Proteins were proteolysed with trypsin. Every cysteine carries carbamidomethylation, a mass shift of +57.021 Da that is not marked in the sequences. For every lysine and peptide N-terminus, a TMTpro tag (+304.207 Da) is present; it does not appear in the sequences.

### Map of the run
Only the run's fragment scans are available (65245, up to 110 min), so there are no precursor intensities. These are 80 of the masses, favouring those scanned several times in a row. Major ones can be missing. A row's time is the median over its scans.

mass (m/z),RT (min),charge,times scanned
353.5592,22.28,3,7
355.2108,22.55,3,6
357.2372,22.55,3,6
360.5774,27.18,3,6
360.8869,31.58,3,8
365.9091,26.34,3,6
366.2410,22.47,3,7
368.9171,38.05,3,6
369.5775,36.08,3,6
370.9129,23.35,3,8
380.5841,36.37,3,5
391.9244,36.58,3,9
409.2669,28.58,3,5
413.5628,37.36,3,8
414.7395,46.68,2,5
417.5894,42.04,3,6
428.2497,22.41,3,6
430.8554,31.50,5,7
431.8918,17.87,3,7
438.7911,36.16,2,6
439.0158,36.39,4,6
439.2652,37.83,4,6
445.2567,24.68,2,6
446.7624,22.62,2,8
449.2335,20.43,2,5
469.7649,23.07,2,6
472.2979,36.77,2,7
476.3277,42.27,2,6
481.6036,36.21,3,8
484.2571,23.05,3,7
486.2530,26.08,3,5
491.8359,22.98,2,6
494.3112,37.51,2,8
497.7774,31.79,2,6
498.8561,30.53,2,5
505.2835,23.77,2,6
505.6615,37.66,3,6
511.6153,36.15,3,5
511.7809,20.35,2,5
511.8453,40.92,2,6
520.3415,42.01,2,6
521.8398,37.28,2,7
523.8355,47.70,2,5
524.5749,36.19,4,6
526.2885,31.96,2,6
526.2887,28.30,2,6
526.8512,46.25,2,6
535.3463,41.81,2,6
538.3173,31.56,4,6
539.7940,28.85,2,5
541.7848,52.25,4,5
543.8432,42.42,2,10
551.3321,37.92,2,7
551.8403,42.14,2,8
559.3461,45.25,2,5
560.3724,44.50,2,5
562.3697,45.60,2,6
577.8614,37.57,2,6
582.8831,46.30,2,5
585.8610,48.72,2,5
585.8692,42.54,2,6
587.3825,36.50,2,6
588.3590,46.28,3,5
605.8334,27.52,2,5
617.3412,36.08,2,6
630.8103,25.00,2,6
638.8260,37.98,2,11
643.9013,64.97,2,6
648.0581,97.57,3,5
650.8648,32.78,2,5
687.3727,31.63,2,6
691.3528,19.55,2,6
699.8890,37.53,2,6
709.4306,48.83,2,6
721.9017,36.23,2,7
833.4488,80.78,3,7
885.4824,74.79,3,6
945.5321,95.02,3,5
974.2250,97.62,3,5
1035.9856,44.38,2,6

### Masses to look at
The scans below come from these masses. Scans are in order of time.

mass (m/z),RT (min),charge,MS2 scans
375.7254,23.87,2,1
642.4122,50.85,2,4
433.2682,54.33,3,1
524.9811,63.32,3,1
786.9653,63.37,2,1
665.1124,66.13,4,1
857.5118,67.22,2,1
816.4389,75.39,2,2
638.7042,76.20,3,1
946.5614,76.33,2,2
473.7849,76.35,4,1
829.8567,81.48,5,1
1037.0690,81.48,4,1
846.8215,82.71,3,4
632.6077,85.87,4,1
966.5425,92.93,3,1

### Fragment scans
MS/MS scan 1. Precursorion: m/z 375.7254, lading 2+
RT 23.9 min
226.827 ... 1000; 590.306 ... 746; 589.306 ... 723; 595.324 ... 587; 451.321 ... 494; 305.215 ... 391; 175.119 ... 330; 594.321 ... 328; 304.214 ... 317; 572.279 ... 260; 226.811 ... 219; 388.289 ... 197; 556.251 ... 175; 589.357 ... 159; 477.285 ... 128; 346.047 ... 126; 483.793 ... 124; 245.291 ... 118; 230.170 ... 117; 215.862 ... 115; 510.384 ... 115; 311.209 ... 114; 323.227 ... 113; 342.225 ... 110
Annotation: -
Ranked matches: not identified

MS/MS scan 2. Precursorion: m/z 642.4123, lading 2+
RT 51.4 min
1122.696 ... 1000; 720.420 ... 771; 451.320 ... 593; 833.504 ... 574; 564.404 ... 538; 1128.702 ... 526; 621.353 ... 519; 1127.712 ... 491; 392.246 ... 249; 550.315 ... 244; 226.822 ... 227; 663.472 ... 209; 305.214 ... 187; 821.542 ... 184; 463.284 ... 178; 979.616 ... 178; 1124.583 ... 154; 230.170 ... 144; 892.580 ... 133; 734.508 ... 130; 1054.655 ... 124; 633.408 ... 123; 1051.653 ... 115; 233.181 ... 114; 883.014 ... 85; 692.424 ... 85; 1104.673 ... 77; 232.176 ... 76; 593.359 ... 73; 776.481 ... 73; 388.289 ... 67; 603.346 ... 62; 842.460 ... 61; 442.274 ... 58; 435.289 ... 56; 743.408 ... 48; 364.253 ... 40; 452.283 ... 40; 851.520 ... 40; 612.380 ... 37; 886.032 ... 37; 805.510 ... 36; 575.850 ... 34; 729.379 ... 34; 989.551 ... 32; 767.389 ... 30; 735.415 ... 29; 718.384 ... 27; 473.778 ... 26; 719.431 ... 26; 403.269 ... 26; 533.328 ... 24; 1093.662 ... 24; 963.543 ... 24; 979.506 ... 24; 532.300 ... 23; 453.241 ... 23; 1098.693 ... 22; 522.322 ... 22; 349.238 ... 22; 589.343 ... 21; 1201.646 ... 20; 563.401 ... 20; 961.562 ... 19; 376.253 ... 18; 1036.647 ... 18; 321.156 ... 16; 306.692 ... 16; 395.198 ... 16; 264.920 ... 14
Annotation: 451.320 -> y1 +K, 564.404 -> y2 +L, 663.472 -> y3 +V, 734.508 -> y4 +A, 821.542 -> y5 +S, 892.580 -> y6 +A, 392.246 -> b1 +S, 463.284 -> b2 +A, 550.315 -> b3 +S, 621.353 -> b4 +A, 720.420 -> b5 +V, 833.504 -> b6 +L, 532.300 -> b3-H2O, 603.346 -> b4-H2O, 364.253 -> a1, 435.289 -> a2, 522.322 -> a3, 593.359 -> a4, 692.424 -> a5, 805.510 -> a6, 633.408 -> precursor-H2O++, 305.214 -> tag ion
Ranked matches:
1) SASAVLK (high)

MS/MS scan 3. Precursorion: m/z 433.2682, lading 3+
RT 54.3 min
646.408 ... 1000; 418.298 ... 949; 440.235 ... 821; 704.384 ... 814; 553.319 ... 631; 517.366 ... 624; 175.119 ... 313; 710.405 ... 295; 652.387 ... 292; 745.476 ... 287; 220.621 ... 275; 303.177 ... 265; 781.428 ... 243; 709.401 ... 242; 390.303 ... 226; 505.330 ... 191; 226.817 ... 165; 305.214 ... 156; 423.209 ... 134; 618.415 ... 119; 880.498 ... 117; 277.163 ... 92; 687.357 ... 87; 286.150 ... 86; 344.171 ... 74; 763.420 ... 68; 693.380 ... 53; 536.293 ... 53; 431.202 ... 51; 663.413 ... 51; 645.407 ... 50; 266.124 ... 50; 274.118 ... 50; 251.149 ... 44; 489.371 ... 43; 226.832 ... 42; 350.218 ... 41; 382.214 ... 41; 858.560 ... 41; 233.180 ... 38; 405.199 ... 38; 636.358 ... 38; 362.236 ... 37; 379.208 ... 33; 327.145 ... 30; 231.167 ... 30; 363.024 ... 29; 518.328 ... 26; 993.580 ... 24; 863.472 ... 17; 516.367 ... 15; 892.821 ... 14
Annotation: 175.119 -> y1 +R, 303.177 -> y2 +Q, 440.235 -> y3 +H, 220.621 -> y3++, 553.319 -> y4 +I, 277.163 -> y4++, 652.387 -> y5 +V, 781.428 -> y6 +E, 880.498 -> y7 +V, 418.298 -> b1 +L, 517.366 -> b2 +V, 646.408 -> b3 +E, 745.476 -> b4 +V, 858.560 -> b5 +I, 286.150 -> y2-NH3, 423.209 -> y3-NH3, 536.293 -> y4-NH3, 763.420 -> y6-H2O, 382.214 -> y6-H2O++, 863.472 -> y7-NH3, 390.303 -> a1, 489.371 -> a2, 618.415 -> a3, 251.149 -> int IH, 266.124 -> int HQ, 350.218 -> int VIH, 379.208 -> int IHQ, 305.214 -> tag ion
Ranked matches:
1) LVEVIHQR (high)

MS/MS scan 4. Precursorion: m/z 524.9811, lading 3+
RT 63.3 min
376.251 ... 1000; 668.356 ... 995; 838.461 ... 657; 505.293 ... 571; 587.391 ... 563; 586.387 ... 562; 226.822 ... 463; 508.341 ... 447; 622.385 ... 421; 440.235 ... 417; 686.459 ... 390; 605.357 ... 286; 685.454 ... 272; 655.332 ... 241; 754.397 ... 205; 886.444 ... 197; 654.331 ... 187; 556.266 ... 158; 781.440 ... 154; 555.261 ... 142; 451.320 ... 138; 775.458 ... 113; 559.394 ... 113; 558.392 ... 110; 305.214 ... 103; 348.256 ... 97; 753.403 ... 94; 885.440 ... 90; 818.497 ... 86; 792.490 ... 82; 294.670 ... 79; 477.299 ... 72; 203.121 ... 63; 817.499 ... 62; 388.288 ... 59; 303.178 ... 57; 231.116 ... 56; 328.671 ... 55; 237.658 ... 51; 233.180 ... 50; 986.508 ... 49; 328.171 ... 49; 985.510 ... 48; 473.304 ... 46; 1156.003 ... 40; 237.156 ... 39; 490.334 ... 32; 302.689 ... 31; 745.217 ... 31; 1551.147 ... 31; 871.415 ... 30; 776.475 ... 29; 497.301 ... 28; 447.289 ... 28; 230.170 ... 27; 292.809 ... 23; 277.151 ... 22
Annotation: 451.320 -> y1 +K, 508.341 -> y2 +G, 622.385 -> y3 +N, 792.490 -> y5 +GL, 376.251 -> b1 +A, 505.293 -> b2 +E, 668.356 -> b3 +Y, 781.440 -> b4 +L, 838.461 -> b5 +G, 490.334 -> y2-H2O, 605.357 -> y3-NH3, 775.458 -> y5-NH3, 348.256 -> a1, 477.299 -> a2, 305.214 -> tag ion
Ranked matches:
1) AEYLGLNGK (high)
Likely co-fragmented peptide: APLVMVVDHQR, charge 3, m/z 523.63; its peaks: 303.178 -> y2, 440.235 -> y3, 473.304 -> b2, 555.261 -> y4, 586.387 -> b3, 654.331 -> y5, 685.454 -> b4, 753.403 -> y6

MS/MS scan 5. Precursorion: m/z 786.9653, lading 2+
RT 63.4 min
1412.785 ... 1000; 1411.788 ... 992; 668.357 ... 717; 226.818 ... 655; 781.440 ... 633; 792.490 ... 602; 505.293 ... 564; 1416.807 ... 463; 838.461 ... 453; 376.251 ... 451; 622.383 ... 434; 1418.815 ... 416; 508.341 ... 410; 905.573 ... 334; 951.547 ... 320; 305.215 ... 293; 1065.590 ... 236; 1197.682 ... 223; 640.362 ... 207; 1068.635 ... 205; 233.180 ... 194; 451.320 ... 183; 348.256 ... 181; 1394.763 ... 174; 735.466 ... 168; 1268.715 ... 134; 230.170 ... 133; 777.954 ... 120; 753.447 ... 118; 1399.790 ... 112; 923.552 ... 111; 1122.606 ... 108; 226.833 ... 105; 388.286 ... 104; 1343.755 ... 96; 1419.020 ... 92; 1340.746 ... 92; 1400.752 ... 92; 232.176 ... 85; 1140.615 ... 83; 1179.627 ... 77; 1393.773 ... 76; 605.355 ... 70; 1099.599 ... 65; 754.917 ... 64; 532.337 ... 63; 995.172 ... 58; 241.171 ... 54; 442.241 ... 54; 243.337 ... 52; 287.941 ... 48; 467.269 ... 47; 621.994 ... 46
The same neutral mass as scan 4, at another charge and at about the same time. Shared peaks include scan 4's b2, b3, b4, b5, y1, y2, y3 and y5.
Annotation: 451.320 -> y1 +K, 508.341 -> y2 +G, 622.383 -> y3 +N, 735.466 -> y4 +L, 792.490 -> y5 +G, 905.573 -> y6 +L, 1068.635 -> y7 +Y, 1197.682 -> y8 +E, 376.251 -> b1 +A, 505.293 -> b2 +E, 668.357 -> b3 +Y, 781.440 -> b4 +L, 838.461 -> b5 +G, 951.547 -> b6 +L, 1065.590 -> b7 +N, 1122.606 -> b8 +G, 605.355 -> y3-NH3, 348.256 -> a1, 640.362 -> a3, 753.447 -> a4, 923.552 -> a6, 777.954 -> precursor-H2O++, 305.215 -> tag ion
Ranked matches:
1) AEYLGLNGK (high)

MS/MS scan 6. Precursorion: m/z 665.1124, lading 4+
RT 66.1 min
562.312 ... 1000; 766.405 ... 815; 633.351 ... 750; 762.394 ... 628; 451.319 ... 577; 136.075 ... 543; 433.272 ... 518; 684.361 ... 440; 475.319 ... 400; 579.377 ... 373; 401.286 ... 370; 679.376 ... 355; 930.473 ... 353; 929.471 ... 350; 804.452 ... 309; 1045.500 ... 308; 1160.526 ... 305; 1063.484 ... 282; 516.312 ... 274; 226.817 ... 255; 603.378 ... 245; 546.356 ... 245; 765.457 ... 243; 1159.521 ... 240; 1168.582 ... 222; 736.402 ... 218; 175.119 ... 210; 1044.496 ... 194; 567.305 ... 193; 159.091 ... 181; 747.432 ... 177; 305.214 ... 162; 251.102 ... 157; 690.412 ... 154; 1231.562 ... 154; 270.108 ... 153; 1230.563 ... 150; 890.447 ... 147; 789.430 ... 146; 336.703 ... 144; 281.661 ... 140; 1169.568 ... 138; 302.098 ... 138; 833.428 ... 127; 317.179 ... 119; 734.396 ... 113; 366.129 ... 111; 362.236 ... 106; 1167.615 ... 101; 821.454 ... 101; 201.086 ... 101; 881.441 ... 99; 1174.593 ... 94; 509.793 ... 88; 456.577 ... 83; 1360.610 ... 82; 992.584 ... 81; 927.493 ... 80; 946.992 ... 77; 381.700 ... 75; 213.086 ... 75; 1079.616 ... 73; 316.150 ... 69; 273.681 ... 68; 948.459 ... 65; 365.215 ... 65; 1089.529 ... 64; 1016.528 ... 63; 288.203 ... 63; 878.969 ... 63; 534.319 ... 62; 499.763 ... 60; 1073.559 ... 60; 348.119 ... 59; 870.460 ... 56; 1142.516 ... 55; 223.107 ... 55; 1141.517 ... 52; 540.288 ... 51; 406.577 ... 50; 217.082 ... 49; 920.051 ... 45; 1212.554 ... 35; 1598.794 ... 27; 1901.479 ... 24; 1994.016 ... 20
Annotation: 451.319 -> y1 +K, 579.377 -> y2 +Q, 765.457 -> y3 +W, 992.584 -> y5 +NI, 1079.616 -> y6 +S, 736.402 -> y10++, 821.454 -> y12++ +GI, 878.969 -> y13++ +D, 927.493 -> y14++ +P, 362.236 -> b1 +G, 475.319 -> b2 +L, 546.356 -> b3 +A, 603.378 -> b4 +G, 690.412 -> b5 +S, 747.432 -> b6 +G, 804.452 -> b7 +G, 1016.528 -> b9 +PD, 1073.559 -> b10 +G, 833.428 -> b16++, 890.447 -> b17++ +N, 946.992 -> b18++ +I, 870.460 -> y13-NH3++, 881.441 -> b17-H2O++, 270.108 -> int GPD, 159.091 -> imm(W), 305.214 -> tag ion
Ranked matches:
1) GLAGSGGPDGITGPHSNIWQK (high)
Likely co-fragmented peptide: QEAEADDYSYDLLR, charge 3, m/z 664.65; its peaks: 175.119 -> y1, 288.203 -> y2, 401.286 -> y3, 516.312 -> y4, 562.312 -> b2, 633.351 -> b3, 679.376 -> y5, 762.394 -> b4, 766.405 -> y6, 929.471 -> y7, 948.459 -> b6, 1044.496 -> y8, 1063.484 -> b7, 1159.521 -> y9, 1230.563 -> y10

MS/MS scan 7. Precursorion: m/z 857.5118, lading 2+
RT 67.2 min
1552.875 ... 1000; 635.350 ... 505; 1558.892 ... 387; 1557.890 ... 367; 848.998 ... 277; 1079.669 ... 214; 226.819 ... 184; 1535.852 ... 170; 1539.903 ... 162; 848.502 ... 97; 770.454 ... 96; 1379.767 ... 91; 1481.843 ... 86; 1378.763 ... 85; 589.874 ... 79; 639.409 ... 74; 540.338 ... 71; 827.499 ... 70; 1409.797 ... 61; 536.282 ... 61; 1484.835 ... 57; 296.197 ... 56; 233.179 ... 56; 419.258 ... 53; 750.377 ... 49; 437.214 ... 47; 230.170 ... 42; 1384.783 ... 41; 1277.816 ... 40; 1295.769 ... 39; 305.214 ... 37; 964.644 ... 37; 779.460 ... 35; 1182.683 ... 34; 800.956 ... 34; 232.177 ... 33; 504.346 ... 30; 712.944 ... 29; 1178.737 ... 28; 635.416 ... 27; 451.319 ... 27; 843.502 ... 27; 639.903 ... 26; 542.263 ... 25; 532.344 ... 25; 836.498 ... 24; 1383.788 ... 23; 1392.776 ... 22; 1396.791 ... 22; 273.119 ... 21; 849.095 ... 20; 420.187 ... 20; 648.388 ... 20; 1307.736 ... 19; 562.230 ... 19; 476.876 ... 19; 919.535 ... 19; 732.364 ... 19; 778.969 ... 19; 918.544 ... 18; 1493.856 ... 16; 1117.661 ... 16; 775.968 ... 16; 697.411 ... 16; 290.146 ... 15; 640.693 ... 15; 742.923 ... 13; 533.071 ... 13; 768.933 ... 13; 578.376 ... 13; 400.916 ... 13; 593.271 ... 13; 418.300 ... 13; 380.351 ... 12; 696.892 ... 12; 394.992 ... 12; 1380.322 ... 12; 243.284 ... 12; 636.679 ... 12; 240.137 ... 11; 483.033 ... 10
Annotation: 290.146 -> y2 +DR, 437.214 -> y3 +F, 536.282 -> y4 +V, 635.350 -> y5 +V, 750.377 -> y6 +D, 1182.683 -> y7 +K, 1295.769 -> y8 +I, 648.388 -> y8++, 419.258 -> b1 +N, 532.344 -> b2 +I, 964.644 -> b3 +K, 1079.669 -> b4 +D, 540.338 -> b4++, 1178.737 -> b5 +V, 589.874 -> b5++, 1277.816 -> b6 +V, 639.409 -> b6++, 712.944 -> b7++ +F, 1539.903 -> b8 +D, 770.454 -> b8++, 273.119 -> y2-NH3, 420.187 -> y3-NH3, 732.364 -> y6-H2O, 504.346 -> a2, 848.502 -> precursor-H2O++, 848.998 -> precursor-NH3++, 305.214 -> tag ion
Ranked matches:
1) NIKDVVFDR (high)

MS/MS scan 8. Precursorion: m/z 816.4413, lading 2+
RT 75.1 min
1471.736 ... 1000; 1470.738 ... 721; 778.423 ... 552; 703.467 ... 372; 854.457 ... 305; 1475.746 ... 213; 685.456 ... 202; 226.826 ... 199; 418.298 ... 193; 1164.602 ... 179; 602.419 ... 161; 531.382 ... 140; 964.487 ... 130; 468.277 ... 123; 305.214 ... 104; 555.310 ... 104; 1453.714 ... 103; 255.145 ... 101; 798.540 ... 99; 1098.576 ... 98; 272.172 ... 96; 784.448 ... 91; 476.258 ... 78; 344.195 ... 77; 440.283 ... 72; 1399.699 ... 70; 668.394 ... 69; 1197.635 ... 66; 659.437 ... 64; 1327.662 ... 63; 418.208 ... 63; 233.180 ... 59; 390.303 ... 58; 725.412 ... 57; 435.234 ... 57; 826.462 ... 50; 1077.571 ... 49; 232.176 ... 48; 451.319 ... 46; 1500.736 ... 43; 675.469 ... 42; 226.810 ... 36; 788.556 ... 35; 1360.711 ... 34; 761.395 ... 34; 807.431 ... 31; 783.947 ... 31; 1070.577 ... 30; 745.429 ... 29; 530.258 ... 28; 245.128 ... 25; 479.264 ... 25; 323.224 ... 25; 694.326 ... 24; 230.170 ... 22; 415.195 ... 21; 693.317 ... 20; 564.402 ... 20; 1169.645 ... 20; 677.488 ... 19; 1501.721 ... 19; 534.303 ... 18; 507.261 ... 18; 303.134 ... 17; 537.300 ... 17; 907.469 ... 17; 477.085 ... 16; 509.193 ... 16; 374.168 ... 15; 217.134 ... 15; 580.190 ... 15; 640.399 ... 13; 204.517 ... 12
Annotation: 272.172 -> y2 +PR, 435.234 -> y3 +Y, 534.303 -> y4 +V, 778.423 -> y6 +PF, 907.469 -> y7 +Q[+0.9840], 964.487 -> y8 +G, 1077.571 -> y9 +I, 1164.602 -> y10 +S, 468.277 -> b1 +Y, 555.310 -> b2 +S, 668.394 -> b3 +I, 725.412 -> b4 +G, 854.457 -> b5 +Q[+0.9840], 1098.576 -> b7 +PF, 1197.635 -> b8 +V, 1360.711 -> b9 +Y, 255.145 -> y2-NH3, 418.208 -> y3-NH3, 761.395 -> y6-NH3, 537.300 -> b2-H2O, 440.283 -> a1, 640.399 -> a3, 826.462 -> a5, 1070.577 -> a7, 1169.645 -> a8, 807.431 -> precursor-H2O++, 344.195 -> int PFV, 374.168 -> int Q[+0.9840]PF, 507.261 -> int PFVY, 305.214 -> tag ion
Ranked matches:
1) YSIGQ[+0.9840]PFVYPR (high)

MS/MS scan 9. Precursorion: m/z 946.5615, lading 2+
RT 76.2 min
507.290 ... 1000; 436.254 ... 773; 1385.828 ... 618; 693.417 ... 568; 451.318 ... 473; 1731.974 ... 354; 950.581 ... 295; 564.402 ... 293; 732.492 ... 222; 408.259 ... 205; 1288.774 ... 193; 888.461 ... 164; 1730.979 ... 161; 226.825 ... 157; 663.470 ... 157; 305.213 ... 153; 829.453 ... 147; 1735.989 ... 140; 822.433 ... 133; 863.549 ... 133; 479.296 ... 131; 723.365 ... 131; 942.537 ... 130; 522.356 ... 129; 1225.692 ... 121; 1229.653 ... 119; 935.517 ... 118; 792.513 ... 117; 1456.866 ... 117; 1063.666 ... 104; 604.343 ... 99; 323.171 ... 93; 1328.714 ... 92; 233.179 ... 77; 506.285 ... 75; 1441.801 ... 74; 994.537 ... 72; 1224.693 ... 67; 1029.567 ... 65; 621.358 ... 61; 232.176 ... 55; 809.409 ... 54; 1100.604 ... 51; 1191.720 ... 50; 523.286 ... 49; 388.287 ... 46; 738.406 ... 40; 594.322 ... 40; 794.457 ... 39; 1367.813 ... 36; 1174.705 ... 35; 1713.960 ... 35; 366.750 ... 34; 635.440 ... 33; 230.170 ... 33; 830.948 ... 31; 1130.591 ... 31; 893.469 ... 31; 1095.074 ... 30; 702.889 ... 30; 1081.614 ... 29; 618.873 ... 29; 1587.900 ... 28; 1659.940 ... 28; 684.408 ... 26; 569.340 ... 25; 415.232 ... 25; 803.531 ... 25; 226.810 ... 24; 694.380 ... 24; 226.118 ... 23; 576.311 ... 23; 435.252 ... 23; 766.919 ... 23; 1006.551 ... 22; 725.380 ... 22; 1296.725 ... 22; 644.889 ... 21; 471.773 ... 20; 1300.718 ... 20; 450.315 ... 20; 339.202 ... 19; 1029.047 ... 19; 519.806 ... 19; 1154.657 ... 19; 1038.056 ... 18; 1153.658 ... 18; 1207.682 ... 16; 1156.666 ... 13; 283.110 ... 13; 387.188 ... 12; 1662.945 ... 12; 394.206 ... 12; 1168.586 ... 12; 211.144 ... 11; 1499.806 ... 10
Annotation: 451.318 -> y1 +K, 564.402 -> y2 +L, 663.470 -> y3 +V, 792.513 -> y4 +E, 863.549 -> y5 +A, 950.581 -> y6 +S, 1063.666 -> y7 +I, 1191.720 -> y8 +Q, 1288.774 -> y9 +P, 644.889 -> y9++, 1385.828 -> y10 +P, 693.417 -> y10++, 1456.866 -> y11 +A, 436.254 -> b1 +M, 507.290 -> b2 +A, 604.343 -> b3 +P, 829.453 -> b5 +PQ, 942.537 -> b6 +I, 1029.567 -> b7 +S, 1100.604 -> b8 +A, 1229.653 -> b9 +E, 1328.714 -> b10 +V, 1441.801 -> b11 +L, 1174.705 -> y8-NH3, 1367.813 -> y10-H2O, 684.408 -> y10-H2O++, 408.259 -> a1, 479.296 -> a2, 1300.718 -> a10, 226.118 -> int PQ, 323.171 -> int PPQ, 339.202 -> int PQI, 387.188 -> int SAEV, 394.206 -> int APPQ, 523.286 -> int PPQIS, 594.322 -> int PPQISA, 305.213 -> tag ion
Ranked matches:
1) MAPPQISAEVLK (high)

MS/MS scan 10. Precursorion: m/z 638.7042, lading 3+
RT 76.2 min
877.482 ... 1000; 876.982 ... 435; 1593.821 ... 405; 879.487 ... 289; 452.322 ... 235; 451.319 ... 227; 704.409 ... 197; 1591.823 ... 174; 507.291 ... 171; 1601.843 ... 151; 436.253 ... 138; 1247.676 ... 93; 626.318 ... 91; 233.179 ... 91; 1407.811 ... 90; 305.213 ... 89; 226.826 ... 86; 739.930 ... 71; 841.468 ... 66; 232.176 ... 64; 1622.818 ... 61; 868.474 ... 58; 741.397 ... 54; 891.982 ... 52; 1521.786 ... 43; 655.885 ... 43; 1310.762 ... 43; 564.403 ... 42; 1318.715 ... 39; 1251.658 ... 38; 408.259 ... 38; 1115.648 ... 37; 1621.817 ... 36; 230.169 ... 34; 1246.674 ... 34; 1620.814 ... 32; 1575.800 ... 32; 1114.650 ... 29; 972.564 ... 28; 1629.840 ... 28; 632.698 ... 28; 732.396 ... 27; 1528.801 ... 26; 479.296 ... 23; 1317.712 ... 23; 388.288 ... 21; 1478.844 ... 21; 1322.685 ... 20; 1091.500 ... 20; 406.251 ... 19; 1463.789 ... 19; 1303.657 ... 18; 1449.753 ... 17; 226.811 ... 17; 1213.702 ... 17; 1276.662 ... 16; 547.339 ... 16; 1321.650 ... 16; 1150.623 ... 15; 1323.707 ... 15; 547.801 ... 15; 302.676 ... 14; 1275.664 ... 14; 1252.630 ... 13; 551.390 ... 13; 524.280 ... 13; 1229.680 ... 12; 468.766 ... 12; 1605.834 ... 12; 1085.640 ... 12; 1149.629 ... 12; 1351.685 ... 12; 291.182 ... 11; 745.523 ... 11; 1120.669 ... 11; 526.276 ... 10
Against scan 9, the neutral mass is about 21.98 Da heavier. Shared peaks include scan 9's b1, b2, y1 and y2. Moved by the same mass: that scan's b11 to 1463.789, y6 to 972.564, y7 to 1085.640, y8 to 1213.702, y9 to 1310.762.
Annotation: 451.319 -> y1 +K, 564.403 -> y2 +L, 972.564 -> y6, 1085.640 -> y7 +I, 1213.702 -> y8 +Q, 1310.762 -> y9 +P, 655.885 -> y9++, 1407.811 -> y10 +P, 704.409 -> y10++, 1478.844 -> y11 +A, 739.930 -> y11++, 436.253 -> b1 +M, 507.291 -> b2 +A, 1463.789 -> b11, 408.259 -> a1, 479.296 -> a2, 632.698 -> precursor-H2O+++, 305.213 -> tag ion
Ranked matches:
1) MAPPQISAEVLK plus a sodium ion in place of a proton (+21.982 Da), site not determined (fairly high)

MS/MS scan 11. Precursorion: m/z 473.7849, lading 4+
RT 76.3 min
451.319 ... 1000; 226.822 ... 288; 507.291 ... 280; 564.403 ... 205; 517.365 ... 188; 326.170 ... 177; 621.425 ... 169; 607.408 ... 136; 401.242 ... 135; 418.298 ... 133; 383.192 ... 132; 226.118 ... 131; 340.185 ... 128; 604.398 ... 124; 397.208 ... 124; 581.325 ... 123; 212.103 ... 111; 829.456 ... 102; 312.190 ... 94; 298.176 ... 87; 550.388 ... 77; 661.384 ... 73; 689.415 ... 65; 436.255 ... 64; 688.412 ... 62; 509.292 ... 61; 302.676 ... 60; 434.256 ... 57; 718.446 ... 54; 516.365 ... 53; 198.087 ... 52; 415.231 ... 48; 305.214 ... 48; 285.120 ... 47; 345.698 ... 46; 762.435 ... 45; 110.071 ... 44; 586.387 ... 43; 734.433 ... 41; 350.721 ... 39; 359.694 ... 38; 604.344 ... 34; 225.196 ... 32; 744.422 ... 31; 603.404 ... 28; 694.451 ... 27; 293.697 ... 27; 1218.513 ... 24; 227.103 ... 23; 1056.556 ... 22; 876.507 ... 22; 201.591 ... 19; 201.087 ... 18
The same neutral mass as scan 9, at another charge and at about the same time. Shared peaks include that scan's b1, b2, b3, b5, y1 and y2.
Annotation: 451.319 -> y1 +K, 564.403 -> y2 +L, 436.255 -> b1 +M, 507.291 -> b2 +A, 604.344 -> b3 +P, 829.456 -> b5 +PQ, 305.214 -> tag ion
Ranked matches:
1) MAPPQISAEVLK (high)

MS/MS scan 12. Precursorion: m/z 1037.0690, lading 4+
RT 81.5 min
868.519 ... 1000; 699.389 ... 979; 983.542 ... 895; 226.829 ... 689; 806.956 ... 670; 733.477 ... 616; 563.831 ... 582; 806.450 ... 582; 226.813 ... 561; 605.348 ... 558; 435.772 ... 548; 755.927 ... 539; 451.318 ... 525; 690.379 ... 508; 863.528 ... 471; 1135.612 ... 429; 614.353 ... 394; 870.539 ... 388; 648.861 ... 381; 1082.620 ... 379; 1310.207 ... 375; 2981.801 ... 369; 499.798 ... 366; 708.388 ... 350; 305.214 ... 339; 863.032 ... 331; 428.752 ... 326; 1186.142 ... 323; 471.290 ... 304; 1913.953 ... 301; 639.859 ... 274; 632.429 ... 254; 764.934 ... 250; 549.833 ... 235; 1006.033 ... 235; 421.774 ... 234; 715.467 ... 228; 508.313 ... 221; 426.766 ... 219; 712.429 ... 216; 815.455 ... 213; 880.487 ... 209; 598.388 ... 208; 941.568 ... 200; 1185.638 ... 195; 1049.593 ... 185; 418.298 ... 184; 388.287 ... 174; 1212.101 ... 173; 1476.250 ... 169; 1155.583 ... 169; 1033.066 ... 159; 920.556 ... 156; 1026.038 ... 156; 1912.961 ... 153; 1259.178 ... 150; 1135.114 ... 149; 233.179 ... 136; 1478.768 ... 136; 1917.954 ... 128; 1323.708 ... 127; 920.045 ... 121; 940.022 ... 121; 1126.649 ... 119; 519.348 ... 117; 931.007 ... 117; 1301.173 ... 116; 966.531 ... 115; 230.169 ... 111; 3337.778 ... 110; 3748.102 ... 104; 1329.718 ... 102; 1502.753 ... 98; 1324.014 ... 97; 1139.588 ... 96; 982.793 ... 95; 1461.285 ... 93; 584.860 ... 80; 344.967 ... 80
Annotation: 451.318 -> y1 +K, 598.388 -> y2 +F, 712.429 -> y3 +N, 868.519 -> y5 +GV, 418.298 -> b1 +L, 519.348 -> b2 +T, 632.429 -> b3 +L, 733.477 -> b4 +T, 870.539 -> b5 +H, 435.772 -> b5++, 941.568 -> b6 +A, 471.290 -> b6++, 499.798 -> b7++ +G, 1126.649 -> b8 +Q, 563.831 -> b8++, 614.353 -> b9++ +T, 708.388 -> b11++ +ST, 764.934 -> b12++ +L, 815.455 -> b13++ +T, 715.467 -> b4-H2O, 426.766 -> b5-H2O++, 605.348 -> b9-H2O++, 648.861 -> b10-H2O++, 699.389 -> b11-H2O++, 755.927 -> b12-H2O++, 806.450 -> b13-H2O++, 880.487 -> b14-NH3++, 931.007 -> b15-NH3++, 305.214 -> tag ion, 806.956 -> b13-H2O++ isotope
Ranked matches:
1) LTLTHAGQTSTLTFTGDEENPLKVNGVNFK (high)

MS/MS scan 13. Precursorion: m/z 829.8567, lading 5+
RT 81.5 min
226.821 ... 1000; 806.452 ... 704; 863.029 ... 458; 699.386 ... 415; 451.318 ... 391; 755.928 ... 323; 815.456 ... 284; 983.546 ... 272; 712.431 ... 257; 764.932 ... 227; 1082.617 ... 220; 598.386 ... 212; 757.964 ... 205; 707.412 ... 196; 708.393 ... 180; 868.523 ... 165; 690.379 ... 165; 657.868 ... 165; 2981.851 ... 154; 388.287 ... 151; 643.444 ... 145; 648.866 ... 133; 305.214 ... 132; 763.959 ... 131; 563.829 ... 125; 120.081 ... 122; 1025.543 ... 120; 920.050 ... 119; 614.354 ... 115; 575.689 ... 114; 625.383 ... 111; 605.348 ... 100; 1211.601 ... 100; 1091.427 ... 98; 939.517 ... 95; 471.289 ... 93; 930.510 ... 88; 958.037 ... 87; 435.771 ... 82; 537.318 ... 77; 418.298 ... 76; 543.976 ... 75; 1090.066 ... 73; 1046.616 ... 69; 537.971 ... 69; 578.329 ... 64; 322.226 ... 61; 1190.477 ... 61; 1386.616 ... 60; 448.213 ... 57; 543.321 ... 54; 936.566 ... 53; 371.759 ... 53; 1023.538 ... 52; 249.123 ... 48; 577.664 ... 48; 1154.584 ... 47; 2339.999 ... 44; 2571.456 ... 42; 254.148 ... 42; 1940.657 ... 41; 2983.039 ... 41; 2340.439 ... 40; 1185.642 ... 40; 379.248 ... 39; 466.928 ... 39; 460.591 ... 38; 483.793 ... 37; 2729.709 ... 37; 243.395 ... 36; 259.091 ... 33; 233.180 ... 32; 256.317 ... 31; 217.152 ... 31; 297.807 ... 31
Same neutral mass as scan 12, in a different charge state and at about the same time. Recurring here: that scan's b9++, b11++, b12++, b13++, y1, y2, y3 and y5.
Annotation: 451.318 -> y1 +K, 598.386 -> y2 +F, 712.431 -> y3 +N, 868.523 -> y5 +GV, 418.298 -> b1 +L, 435.771 -> b5++, 471.289 -> b6++ +A, 563.829 -> b8++ +GQ, 614.354 -> b9++ +T, 657.868 -> b10++ +S, 708.393 -> b11++ +T, 764.932 -> b12++ +L, 815.456 -> b13++ +T, 939.517 -> b15++ +FT, 1025.543 -> b17++ +GD, 1090.066 -> b18++ +E, 1154.584 -> b19++ +E, 1211.601 -> b20++ +N, 605.348 -> b9-H2O++, 648.866 -> b10-H2O++, 699.386 -> b11-H2O++, 755.928 -> b12-H2O++, 806.452 -> b13-H2O++, 930.510 -> b15-H2O++, 249.123 -> int TF, 259.091 -> int EE, 643.444 -> int PLK, 120.081 -> imm(F), 305.214 -> tag ion
Ranked matches:
1) LTLTHAGQTSTLTFTGDEENPLKVNGVNFK (high)

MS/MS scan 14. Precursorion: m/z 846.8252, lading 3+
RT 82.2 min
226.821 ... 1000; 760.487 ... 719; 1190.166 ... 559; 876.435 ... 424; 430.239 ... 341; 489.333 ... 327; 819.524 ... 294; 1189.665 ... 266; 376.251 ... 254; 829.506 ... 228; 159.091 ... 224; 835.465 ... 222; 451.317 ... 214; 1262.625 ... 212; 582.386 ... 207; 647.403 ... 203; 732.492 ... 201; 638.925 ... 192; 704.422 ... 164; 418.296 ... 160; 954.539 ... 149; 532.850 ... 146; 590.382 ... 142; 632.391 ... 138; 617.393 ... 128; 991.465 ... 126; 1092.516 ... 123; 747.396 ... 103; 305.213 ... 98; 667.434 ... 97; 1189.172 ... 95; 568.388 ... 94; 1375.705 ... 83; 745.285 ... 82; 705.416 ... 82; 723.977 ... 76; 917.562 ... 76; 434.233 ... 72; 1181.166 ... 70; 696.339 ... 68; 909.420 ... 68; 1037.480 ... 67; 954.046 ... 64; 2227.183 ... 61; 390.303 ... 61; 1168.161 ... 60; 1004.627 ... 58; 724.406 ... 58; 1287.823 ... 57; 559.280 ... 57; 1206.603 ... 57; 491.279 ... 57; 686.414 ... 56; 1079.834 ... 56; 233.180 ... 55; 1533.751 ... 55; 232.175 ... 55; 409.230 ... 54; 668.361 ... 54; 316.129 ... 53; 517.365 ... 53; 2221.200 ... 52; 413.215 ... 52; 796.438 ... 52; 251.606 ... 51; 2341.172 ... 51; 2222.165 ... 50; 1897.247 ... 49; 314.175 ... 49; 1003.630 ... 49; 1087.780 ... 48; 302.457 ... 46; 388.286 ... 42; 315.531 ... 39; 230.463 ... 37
Annotation: 434.233 -> y4, 747.396 -> y7 +EAI, 876.435 -> y8 +E, 991.465 -> y9 +N[+0.9840], 1092.516 -> y10 +T, 1262.625 -> y12 +GI, 1375.705 -> y13 +I, 954.046 -> y15++ +KV, 418.296 -> b1 +L, 517.365 -> b2 +V, 632.391 -> b3 +D, 532.850 -> b4++ +K, 582.386 -> b5++ +V, 638.925 -> b6++ +I, 667.434 -> b7++ +G, 723.977 -> b8++ +I, 390.303 -> a1, 647.403 -> int VDK, 760.487 -> int DKVI, 305.213 -> tag ion
Ranked matches:
1) LVDKVIGITN[+0.9840]EEAISTAR (high)

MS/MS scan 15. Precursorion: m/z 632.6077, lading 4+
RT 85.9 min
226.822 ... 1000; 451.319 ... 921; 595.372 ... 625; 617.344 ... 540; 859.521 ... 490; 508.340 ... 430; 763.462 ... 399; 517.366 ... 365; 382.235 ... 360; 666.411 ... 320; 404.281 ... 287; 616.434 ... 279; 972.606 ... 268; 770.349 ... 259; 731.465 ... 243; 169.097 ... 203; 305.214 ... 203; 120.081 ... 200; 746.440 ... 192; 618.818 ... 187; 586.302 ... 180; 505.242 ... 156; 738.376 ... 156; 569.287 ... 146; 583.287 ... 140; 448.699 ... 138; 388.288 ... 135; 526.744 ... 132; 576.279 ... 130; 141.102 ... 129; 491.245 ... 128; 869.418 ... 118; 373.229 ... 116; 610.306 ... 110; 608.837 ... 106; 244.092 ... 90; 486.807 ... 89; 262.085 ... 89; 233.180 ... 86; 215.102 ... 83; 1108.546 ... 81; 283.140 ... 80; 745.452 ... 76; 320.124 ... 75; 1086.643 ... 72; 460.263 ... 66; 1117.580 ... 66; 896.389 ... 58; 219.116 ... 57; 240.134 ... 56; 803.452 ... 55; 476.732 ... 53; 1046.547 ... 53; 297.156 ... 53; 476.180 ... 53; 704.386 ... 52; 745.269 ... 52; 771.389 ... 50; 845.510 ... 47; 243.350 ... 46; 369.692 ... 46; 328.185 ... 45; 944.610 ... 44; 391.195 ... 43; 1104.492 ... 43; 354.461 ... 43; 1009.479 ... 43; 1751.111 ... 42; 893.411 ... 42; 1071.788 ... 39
Annotation: 451.319 -> y1 +K, 508.340 -> y2 +G, 595.372 -> y3 +S, 666.411 -> y4 +A, 763.462 -> y5 +P, 382.235 -> y5++, 404.281 -> b1 +V, 517.366 -> b2 +I, 616.434 -> b3 +V, 731.465 -> b4 +D, 859.521 -> b5 +Q, 972.606 -> b6 +I, 1086.643 -> b7 +N, 745.452 -> y5-H2O, 746.440 -> y5-NH3, 373.229 -> y5-H2O++, 944.610 -> a6, 141.102 -> int PA-CO, 169.097 -> int PA, 215.102 -> int VD, 244.092 -> int DQ, 262.085 -> int NM[+15.9949], 320.124 -> int DGF, 328.185 -> int IVD, 476.180 -> int NM[+15.9949]VD, 120.081 -> imm(F), 305.214 -> tag ion
Ranked matches:
1) VIVDQINM[+15.9949]VDGFLPASGK (high)

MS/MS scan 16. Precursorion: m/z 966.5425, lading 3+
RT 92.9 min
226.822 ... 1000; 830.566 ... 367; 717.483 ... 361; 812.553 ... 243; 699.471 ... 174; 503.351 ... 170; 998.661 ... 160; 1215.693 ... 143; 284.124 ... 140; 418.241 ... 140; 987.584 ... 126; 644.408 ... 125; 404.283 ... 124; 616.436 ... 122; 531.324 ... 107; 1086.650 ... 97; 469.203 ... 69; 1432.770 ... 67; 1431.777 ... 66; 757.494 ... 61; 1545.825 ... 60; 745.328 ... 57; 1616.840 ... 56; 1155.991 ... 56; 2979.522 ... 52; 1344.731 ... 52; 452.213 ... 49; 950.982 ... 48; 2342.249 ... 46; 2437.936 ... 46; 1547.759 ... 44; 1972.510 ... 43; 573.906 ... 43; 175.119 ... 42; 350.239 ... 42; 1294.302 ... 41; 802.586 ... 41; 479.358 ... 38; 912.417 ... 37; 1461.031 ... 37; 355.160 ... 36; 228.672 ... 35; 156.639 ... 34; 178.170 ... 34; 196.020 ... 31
Annotation: 175.119 -> y1 +R, 418.241 -> y4 +TAA, 531.324 -> y5 +L, 644.408 -> y6 +L, 757.494 -> y7 +I, 987.584 -> y9 +TE, 1086.650 -> y10 +V, 1215.693 -> y11 +E, 1344.731 -> y12 +E, 1431.777 -> y13 +S, 1616.840 -> y15 +AN, 404.283 -> b1 +V, 503.351 -> b2 +V, 616.436 -> b3 +L, 717.483 -> b4 +T, 830.566 -> b5 +I, 998.661 -> b7 +PA, 699.471 -> b4-H2O, 812.553 -> b5-H2O, 284.124 -> int PAD, 355.160 -> int APAD, 452.213 -> int PAPAD, 469.203 -> int PADAN, 1432.770 -> y13 isotope
Ranked matches:
1) VVLTIPAPADANSEEVTEILLTAAR (high)

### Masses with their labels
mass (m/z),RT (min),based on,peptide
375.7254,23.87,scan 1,no label
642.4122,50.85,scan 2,SASAVLK
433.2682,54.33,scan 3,LVEVIHQR
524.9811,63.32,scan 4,AEYLGLNGK
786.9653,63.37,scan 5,AEYLGLNGK
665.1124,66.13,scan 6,GLAGSGGPDGITGPHSNIWQK
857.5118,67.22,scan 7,NIKDVVFDR
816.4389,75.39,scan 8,YSIGQ[+0.9840]PFVYPR
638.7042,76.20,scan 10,"MAPPQISAEVLK and a sodium ion in place of a proton (+21.982 Da), position not fixed by the fragments"
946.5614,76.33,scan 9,MAPPQISAEVLK
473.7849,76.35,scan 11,MAPPQISAEVLK
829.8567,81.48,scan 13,LTLTHAGQTSTLTFTGDEENPLKVNGVNFK
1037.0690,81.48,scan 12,LTLTHAGQTSTLTFTGDEENPLKVNGVNFK
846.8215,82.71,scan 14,LVDKVIGITN[+0.9840]EEAISTAR
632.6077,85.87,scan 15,VIVDQINM[+15.9949]VDGFLPASGK
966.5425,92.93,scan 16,VVLTIPAPADANSEEVTEILLTAAR